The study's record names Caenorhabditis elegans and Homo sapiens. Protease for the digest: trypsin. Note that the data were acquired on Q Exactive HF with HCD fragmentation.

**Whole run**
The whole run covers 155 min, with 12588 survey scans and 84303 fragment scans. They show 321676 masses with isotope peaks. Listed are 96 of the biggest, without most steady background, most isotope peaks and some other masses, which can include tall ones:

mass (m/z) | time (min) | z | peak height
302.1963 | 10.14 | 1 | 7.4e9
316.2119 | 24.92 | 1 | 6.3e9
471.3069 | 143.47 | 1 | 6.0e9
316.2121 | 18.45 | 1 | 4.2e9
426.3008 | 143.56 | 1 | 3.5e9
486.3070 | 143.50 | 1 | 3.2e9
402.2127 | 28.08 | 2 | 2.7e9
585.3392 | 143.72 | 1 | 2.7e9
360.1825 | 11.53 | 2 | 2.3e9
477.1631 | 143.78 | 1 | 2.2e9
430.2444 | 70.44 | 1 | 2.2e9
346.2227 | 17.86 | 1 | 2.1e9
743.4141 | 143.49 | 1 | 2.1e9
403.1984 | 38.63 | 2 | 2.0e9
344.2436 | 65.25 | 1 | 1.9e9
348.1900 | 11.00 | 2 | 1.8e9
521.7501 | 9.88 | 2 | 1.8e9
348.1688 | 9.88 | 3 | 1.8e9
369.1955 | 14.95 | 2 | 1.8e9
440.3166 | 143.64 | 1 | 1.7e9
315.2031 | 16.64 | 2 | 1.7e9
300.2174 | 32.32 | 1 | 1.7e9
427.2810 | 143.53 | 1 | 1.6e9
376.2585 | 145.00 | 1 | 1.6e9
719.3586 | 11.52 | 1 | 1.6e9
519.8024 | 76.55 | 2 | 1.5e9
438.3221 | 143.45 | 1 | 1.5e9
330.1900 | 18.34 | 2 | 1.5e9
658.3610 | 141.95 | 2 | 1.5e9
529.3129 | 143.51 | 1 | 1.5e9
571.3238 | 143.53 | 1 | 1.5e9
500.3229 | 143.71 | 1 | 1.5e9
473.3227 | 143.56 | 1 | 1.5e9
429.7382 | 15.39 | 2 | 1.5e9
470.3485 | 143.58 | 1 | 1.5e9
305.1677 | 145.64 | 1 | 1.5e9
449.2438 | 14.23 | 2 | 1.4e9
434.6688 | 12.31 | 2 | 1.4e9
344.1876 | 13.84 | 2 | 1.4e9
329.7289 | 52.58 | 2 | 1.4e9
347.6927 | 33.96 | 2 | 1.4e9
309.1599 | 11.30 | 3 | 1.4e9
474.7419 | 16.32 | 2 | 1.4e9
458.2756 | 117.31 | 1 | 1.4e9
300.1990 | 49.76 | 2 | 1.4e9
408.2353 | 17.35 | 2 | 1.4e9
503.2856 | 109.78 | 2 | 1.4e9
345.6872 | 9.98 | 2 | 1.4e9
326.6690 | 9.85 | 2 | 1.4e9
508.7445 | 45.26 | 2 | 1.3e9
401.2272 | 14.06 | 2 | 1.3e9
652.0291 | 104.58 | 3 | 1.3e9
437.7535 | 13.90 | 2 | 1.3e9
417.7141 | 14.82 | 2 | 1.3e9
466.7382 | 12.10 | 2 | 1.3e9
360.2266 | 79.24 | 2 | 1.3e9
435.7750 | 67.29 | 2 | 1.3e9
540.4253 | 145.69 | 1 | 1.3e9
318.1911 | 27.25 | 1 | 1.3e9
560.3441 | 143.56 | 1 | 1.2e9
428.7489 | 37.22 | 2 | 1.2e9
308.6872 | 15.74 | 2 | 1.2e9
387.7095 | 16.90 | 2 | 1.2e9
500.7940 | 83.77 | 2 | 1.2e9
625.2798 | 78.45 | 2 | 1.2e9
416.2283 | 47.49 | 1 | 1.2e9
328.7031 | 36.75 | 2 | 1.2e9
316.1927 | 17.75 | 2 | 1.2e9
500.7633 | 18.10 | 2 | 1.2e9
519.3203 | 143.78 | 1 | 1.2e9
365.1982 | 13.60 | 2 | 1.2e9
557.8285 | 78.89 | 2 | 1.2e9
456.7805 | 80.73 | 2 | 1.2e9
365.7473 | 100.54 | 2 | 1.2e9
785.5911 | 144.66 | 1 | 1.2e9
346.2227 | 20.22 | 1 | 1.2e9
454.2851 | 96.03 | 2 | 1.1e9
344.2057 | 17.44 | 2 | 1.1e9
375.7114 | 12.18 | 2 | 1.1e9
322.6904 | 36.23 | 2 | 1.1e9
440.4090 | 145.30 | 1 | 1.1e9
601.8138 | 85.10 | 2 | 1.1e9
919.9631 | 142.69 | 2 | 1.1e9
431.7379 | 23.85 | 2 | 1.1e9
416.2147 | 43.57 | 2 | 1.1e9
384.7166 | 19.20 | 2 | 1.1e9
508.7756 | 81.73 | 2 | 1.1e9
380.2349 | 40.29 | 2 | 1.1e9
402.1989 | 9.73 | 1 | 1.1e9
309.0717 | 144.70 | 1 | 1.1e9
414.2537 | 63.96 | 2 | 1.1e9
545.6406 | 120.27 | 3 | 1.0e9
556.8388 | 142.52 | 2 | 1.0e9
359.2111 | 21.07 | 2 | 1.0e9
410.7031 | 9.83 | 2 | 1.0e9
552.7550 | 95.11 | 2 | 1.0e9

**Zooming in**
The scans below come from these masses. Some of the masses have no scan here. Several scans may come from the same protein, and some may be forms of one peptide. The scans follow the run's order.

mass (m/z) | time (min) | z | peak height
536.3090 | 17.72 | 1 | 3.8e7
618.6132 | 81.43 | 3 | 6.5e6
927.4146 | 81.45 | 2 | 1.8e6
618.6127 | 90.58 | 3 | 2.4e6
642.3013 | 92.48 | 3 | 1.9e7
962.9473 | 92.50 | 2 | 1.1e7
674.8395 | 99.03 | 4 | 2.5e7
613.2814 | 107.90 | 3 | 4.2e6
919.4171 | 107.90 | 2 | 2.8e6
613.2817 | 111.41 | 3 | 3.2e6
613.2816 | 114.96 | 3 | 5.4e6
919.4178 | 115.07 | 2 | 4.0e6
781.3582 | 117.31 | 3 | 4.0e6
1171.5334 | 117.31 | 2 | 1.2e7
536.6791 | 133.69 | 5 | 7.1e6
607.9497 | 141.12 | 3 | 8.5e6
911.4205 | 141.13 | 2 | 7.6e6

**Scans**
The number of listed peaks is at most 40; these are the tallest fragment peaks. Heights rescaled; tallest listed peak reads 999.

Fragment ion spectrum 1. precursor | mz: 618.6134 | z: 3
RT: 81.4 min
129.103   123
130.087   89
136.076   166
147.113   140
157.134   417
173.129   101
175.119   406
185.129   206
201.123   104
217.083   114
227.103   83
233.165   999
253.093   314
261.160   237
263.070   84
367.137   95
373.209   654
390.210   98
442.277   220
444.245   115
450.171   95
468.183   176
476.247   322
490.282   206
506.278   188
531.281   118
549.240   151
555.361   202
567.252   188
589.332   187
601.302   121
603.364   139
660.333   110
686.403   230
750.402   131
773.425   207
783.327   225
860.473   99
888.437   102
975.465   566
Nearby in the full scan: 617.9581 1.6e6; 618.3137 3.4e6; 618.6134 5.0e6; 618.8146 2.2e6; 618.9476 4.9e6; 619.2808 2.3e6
Interpretation: DHNTVTDM(+15.99)SSM(+15.99)IALMR - 98%
Source protein: Putative phospholipase B-like 1 (Y37D8A.2, Q9XWV2)
Peak annotations: 175.12 [y1], 253.09 [b2], 686.40 [y6-CH4SO], 783.33 [b7], 490.28 [y4], 567.25 [b5], 468.18 [b4], 549.24 [b5-H2O], 603.36 [y5], 750.40 [y6], 367.14 [b3], 450.17 [b4-H2O]

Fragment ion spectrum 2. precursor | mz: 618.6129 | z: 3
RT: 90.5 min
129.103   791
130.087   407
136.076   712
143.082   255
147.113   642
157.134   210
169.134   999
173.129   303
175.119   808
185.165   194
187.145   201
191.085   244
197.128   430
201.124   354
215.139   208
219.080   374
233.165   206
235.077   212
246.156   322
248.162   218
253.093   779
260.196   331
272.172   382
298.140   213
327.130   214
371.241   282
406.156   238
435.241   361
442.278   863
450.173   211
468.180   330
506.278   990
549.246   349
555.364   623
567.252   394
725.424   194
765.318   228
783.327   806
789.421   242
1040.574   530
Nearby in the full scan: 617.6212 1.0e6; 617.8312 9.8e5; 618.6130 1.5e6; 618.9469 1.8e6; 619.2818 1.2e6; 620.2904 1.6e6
Same precursor as scan 1, but 9 min later. A modification may sit on another residue here, which would move the fragments between the two sites. Recurring here: that scan's b2, b4, b5, b7 and y1.
Interpretation: DHNTVTDMSSM(+15.99)IALM(+15.99)R - 65%; alternatively DHNTVTDM(+15.99)SSMIALM(+15.99)R - 25%
The peaks do not settle the modification site.
Source protein: Putative phospholipase B-like 1 (Y37D8A.2, Q9XWV2)
Peak annotations (best match): 506.28 [y4], 442.28 [y4-CH4SO], 175.12 [y1], 783.33 [b7], 253.09 [b2], 555.36 [y5-CH4SO], 567.25 [b5], 435.24 [y3], 549.25 [b5-H2O], 468.18 [b4], 371.24 [y3-CH4SO], 765.32 [b7-H2O], 450.17 [b4-H2O]

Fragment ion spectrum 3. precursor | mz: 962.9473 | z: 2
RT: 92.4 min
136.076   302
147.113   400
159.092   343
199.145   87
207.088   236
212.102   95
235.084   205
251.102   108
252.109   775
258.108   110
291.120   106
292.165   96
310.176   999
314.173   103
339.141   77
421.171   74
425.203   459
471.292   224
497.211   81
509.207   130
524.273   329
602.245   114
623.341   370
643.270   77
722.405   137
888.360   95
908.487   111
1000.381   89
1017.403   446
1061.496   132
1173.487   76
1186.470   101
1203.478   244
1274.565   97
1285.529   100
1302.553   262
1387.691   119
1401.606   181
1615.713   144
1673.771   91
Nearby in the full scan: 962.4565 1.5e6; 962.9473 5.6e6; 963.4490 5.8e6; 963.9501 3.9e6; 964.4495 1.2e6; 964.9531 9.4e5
Interpretation: HNSGTYNNEWVVVDYK - 99%
Source protein: Putative phospholipase B-like 1 (Y37D8A.2, Q9XWV2)
Peak annotations: 310.18 [y2], 252.11 [b2], 425.20 [y3], 1017.40 [b9], 147.11 [y1], 623.34 [y5], 159.09 [W immonium], 524.27 [y4], 136.08 [Y immonium], 1302.55 [b11], 1203.48 [b10], 235.08 [b2-NH3], 1401.61 [b12], 1615.71 [b14], 722.41 [y6], 509.21 [b9++], 602.25 [b10++], 908.49 [y7], 314.17 [internal VVD], 1285.53 [b11-NH3], 292.17 [y2-H2O], 888.36 [b8], 1673.77 [y14], 1000.38 [b9-NH3], 199.15 [internal VV], 497.21 [b5], 339.14 [b3], 643.27 [b11-NH3++]

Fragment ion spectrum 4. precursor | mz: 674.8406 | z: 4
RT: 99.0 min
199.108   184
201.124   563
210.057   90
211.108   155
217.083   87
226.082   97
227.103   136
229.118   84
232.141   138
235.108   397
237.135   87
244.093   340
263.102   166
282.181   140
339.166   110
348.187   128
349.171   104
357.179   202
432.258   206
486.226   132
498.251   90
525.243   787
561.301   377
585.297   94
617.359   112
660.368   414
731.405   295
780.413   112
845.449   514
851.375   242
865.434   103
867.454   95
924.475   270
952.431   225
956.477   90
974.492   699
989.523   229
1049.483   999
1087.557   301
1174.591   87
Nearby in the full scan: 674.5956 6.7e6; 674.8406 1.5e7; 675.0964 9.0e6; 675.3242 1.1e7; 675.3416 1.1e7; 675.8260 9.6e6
Interpretation: EVQPETGIIHVVEQ(+0.98)M(+15.99)PGHIVHSDK - 65%
Source protein: Putative phospholipase B-like 1 (Y37D8A.2, Q9XWV2), if the peptide is right
Peak annotations: 201.12 [a2], 235.11 [y4-NH3++], 1087.56 [b10-NH3], 989.52 [y9], 357.18 [b3], 211.11 [b2-H2O], 486.23 [y4], 339.17 [b3-H2O], 349.17 [y3], 865.43 [y15++], 585.30 [y5], 1174.59 [b21++], 229.12 [b2]

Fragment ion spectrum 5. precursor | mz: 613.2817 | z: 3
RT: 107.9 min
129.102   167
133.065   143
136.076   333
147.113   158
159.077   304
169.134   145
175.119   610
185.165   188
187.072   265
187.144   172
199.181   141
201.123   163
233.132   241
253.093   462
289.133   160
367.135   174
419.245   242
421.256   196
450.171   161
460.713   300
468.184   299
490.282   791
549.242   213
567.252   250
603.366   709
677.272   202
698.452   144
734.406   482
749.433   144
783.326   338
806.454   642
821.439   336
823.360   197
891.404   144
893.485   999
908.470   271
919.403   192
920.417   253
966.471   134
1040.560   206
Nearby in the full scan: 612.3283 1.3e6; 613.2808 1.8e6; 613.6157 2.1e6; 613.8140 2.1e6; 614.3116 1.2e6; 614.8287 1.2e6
Relative to scan 1, the neutral mass is about 16.00 Da lighter. The peaks in common include scan 1's b2, b3, b4, b5, b7, y1, y4 and y5. Moved by the same mass: scan 1's y6 to 734.41.
Interpretation: DHNTVTDM(+15.99)SSMIALMR - 99%
Source protein: Putative phospholipase B-like 1 (Y37D8A.2, Q9XWV2)
Peak annotations: 490.28 [y4], 603.37 [y5], 175.12 [y1], 734.41 [y6], 253.09 [b2], 783.33 [b7], 821.44 [y7], 468.18 [b4], 908.47 [y8], 567.25 [b5], 419.25 [y3], 549.24 [b5-H2O], 823.36 [b15-H2O++], 367.14 [b3], 201.12 [internal TV], 450.17 [b4-H2O], 289.13 [y2-NH3]

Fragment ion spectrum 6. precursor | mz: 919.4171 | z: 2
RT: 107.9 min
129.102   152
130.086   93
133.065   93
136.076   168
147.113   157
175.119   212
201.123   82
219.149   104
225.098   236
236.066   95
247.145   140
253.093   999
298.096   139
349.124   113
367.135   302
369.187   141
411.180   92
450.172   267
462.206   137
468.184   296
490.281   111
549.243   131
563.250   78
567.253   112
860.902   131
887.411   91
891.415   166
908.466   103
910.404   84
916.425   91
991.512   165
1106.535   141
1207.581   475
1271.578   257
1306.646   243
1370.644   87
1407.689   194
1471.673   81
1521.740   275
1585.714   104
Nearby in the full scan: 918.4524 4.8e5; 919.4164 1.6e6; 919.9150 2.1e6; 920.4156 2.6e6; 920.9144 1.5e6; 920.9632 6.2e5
The same neutral mass as scan 5, in a different charge state and at about the same time. Recurring here: scan 5's b2, b3, b4, b5, y1, y4 and y8.
Interpretation: DHNTVTDM(+15.99)SSMIALMR - 85%
Source protein: Putative phospholipase B-like 1 (Y37D8A.2, Q9XWV2)
Peak annotations: 253.09 [b2], 1207.58 [y11-CH4SO], 367.14 [b3], 468.18 [b4], 1521.74 [y14-CH4SO], 450.17 [b4-H2O], 1271.58 [y11], 1306.65 [y12-CH4SO], 225.10 [a2], 175.12 [y1], 1407.69 [y13-CH4SO], 991.51 [y9-CH4SO], 1106.54 [y10-CH4SO], 549.24 [b5-H2O], 349.12 [b3-H2O], 567.25 [b5], 490.28 [y4], 908.47 [y8], 887.41 [prec-CH4SO++], 1370.64 [y12], 910.40 [prec-H2O++], 201.12 [internal TV]

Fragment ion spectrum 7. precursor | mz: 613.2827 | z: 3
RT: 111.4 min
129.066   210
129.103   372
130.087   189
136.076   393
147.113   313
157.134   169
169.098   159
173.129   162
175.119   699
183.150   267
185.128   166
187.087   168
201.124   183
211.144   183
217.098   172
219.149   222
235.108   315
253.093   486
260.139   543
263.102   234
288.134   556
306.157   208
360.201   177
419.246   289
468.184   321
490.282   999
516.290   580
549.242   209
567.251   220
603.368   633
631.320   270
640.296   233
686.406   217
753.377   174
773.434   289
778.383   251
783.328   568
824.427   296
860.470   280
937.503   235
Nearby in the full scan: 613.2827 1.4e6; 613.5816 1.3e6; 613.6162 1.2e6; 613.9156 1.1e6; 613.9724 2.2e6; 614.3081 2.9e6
The same precursor as scan 5, but 4 min later. A modification may sit on another residue here, which would move the fragments between the two sites. Shared peaks include scan 5's b2, b4, b5, b7, y1, y3, y4 and y5.
Interpretation: DHNTVTDMSSM(+15.99)IALMR - 65%; alternatively DHNTVTDM(+15.99)SSMIALMR - 35%
The peaks do not settle the modification site.
Source protein: Putative phospholipase B-like 1 (Y37D8A.2, Q9XWV2)
Peak annotations (best match): 490.28 [y4], 175.12 [y1], 603.37 [y5], 783.33 [b7], 253.09 [b2], 468.18 [b4], 773.43 [y7-CH4SO], 419.25 [y3], 860.47 [y8-CH4SO], 567.25 [b5], 686.41 [y6-CH4SO], 549.24 [b5-H2O], 306.16 [y2]

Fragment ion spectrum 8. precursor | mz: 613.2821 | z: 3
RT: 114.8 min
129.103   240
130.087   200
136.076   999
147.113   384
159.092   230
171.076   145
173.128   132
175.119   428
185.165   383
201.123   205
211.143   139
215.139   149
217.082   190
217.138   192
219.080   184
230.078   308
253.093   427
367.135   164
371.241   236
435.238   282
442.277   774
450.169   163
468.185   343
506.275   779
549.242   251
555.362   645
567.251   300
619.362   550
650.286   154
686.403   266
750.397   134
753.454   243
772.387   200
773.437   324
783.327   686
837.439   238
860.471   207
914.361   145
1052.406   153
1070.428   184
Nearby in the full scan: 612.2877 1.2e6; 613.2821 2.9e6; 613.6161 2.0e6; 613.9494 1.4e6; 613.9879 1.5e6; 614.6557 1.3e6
The same precursor as scan 5, but 7 min later. A modification may sit on another residue here, which would move the fragments between the two sites. The peaks in common include that scan's b2, b3, b4, b5, b7 and y1.
Interpretation: DHNTVTDMSSMIALM(+15.99)R - 99%
Source protein: Putative phospholipase B-like 1 (Y37D8A.2, Q9XWV2)
Peak annotations: 506.28 [y4], 442.28 [y4-CH4SO], 783.33 [b7], 555.36 [y5-CH4SO], 619.36 [y5], 175.12 [y1], 253.09 [b2], 468.19 [b4], 773.44 [y7-CH4SO], 567.25 [b5], 435.24 [y3], 686.40 [y6-CH4SO], 549.24 [b5-H2O], 837.44 [y7], 371.24 [y3-CH4SO], 860.47 [y8-CH4SO], 201.12 [internal TV], 217.08 [internal TD], 219.08 [internal MS], 1070.43 [b10-H2O], 367.14 [b3], 450.17 [b4-H2O], 650.29 [b6-H2O], 914.36 [b8], 750.40 [y6], 173.13 [internal TV-CO]

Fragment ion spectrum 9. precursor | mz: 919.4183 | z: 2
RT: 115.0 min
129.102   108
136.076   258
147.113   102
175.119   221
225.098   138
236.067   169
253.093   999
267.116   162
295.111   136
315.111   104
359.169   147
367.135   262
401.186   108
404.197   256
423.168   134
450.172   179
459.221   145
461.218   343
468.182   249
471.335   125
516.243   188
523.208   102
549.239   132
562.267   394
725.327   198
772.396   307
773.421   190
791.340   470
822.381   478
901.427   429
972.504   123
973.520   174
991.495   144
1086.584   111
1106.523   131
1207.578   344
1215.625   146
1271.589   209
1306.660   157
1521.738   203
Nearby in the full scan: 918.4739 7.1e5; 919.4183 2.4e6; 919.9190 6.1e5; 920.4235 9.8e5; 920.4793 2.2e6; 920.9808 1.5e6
Interpretation: DHNTVTDM(+15.99)SSMIALMR - 50%; alternatively DHNTVTDMSSM(+15.99)IALMR - 25%; alternatively DHNTVTDMSSMIALM(+15.99)R - 15%
The peaks do not settle the modification site.
Source protein: Putative phospholipase B-like 1 (Y37D8A.2, Q9XWV2)
Peak annotations (best match): 253.09 [b2], 1207.58 [y11-CH4SO], 367.14 [b3], 468.18 [b4], 175.12 [y1], 1271.59 [y11], 1521.74 [y14-CH4SO], 450.17 [b4-H2O], 225.10 [a2], 549.24 [b5-H2O]

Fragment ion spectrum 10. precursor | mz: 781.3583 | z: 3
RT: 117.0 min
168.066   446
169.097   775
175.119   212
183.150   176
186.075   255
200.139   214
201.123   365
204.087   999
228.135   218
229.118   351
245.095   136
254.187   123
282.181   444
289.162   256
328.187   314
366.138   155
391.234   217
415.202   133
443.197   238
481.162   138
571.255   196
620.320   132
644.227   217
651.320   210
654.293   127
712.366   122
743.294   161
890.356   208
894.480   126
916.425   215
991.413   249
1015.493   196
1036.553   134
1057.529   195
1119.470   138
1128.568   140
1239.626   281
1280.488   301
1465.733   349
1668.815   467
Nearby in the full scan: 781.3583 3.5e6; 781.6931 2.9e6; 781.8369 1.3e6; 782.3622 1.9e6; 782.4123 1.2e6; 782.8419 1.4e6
Interpretation: SDLNPLNGTYPFK carrying about 876 Da of N-glycan of unsettled composition - 90%
Source protein: Putative phospholipase B-like 1 (Y37D8A.2, Q9XWV2)
Peak annotations: 204.09 [HexNAc oxonium], 1668.82 [Y1], 168.07 [HexNAc-2H2O oxonium], 1465.73 [Y0], 186.08 [HexNAc-H2O oxonium], 391.23 [y3], 366.14 [HexHexNAc oxonium], 1036.55 [y9], 712.37 [y6]

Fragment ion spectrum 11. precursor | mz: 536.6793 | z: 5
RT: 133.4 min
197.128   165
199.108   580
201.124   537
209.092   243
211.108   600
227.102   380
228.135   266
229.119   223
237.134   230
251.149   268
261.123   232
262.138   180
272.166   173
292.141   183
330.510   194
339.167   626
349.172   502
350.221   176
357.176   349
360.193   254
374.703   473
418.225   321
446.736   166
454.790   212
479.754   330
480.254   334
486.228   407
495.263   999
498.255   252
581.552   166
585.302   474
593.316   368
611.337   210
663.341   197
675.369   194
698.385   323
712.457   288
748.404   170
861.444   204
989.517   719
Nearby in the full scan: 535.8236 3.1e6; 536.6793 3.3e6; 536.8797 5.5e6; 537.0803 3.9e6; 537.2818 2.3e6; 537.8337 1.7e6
Interpretation: EVQPETGIIHVVEQMPGHIVHSDK - 90%
Source protein: Putative phospholipase B-like 1 (Y37D8A.2, Q9XWV2)
Peak annotations: 495.26 [y9++], 989.52 [y9], 339.17 [b3-H2O], 211.11 [b2-H2O], 199.11 [internal PE-CO], 201.12 [a2], 349.17 [y3], 585.30 [y5], 486.23 [y4], 227.10 [internal PE], 593.32 [b11-H2O++], 357.18 [b3], 698.39 [y6], 418.23 [y7++], 251.15 [internal IH], 228.14 [internal VQ], 498.26 [internal PETGI], 209.09 [internal PE-H2O], 237.13 [internal HV], 229.12 [b2], 611.34 [internal PETGII], 330.51 [y9+++], 292.14 [internal PGH], 262.14 [y2], 350.22 [internal IHV], 446.74 [y8++]

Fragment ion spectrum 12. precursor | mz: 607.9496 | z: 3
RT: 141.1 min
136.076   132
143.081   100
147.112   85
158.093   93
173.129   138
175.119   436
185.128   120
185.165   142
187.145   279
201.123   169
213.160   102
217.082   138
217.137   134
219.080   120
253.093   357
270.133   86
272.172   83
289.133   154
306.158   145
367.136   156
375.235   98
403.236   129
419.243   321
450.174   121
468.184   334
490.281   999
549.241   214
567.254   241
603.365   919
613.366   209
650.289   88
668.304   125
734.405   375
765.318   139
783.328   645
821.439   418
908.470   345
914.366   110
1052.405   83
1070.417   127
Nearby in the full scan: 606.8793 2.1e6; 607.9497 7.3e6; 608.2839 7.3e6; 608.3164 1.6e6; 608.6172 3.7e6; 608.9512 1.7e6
Compared with scan 6, the neutral mass is about 15.99 Da lighter. The peaks in common include scan 6's b2, b3, b4, b5, y1, y4 and y8.
Interpretation: DHNTVTDMSSMIALMR - 99%
Source protein: Putative phospholipase B-like 1 (Y37D8A.2, Q9XWV2)
Peak annotations: 490.28 [y4], 603.37 [y5], 783.33 [b7], 175.12 [y1], 821.44 [y7], 734.41 [y6], 253.09 [b2], 908.47 [y8], 468.18 [b4], 419.24 [y3], 567.25 [b5], 549.24 [b5-H2O], 201.12 [internal TV], 367.14 [b3], 289.13 [y2-NH3], 306.16 [y2], 765.32 [b7-H2O], 173.13 [internal TV-CO], 217.08 [internal TD], 1070.42 [b10-H2O], 668.30 [b6], 450.17 [b4-H2O], 185.13 [internal IA], 219.08 [internal MS], 914.37 [b8], 158.09 [y1-NH3], 650.29 [b6-H2O]

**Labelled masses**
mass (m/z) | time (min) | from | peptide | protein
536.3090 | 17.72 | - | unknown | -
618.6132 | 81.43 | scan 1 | DHNTVTDM(+15.99)SSM(+15.99)IALMR | Y37D8A.2
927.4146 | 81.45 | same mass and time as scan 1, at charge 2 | DHNTVTDM(+15.99)SSM(+15.99)IALMR | Y37D8A.2
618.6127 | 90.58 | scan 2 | DHNTVTDMSSM(+15.99)IALM(+15.99)R (site uncertain) | Y37D8A.2
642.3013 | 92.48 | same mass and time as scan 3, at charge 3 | HNSGTYNNEWVVVDYK | Y37D8A.2
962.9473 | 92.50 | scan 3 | HNSGTYNNEWVVVDYK | Y37D8A.2
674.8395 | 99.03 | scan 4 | EVQPETGIIHVVEQ(+0.98)M(+15.99)PGHIVHSDK (uncertain) | Y37D8A.2, if the peptide is right
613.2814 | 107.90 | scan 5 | DHNTVTDM(+15.99)SSMIALMR | Y37D8A.2
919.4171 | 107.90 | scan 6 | DHNTVTDM(+15.99)SSMIALMR | Y37D8A.2
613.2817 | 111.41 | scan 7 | DHNTVTDMSSM(+15.99)IALMR (site uncertain) | Y37D8A.2
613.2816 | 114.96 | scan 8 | DHNTVTDMSSMIALM(+15.99)R | Y37D8A.2
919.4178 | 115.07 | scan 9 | DHNTVTDM(+15.99)SSMIALMR (site uncertain) | Y37D8A.2
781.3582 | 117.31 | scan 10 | SDLNPLNGTYPFK plus an N-glycan near 876 Da; its composition is open | Y37D8A.2
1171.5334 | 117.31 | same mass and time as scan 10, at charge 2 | SDLNPLNGTYPFK plus an N-glycan near 876 Da; its composition is open | Y37D8A.2
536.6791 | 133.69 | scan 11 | EVQPETGIIHVVEQMPGHIVHSDK | Y37D8A.2
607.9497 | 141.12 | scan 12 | DHNTVTDMSSMIALMR | Y37D8A.2
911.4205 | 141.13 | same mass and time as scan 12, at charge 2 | DHNTVTDMSSMIALMR | Y37D8A.2

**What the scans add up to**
- Scans 1, 2, 3, 5, 6, 7, 8, 9, 10, 11 and 12: 4 peptides of Putative phospholipase B-like 1 (Y37D8A.2, Q9XWV2). These scans cover residues 327-342, 349-372, 424-439 and 467-479 of its 571 residues. Scan 4 may belong here too.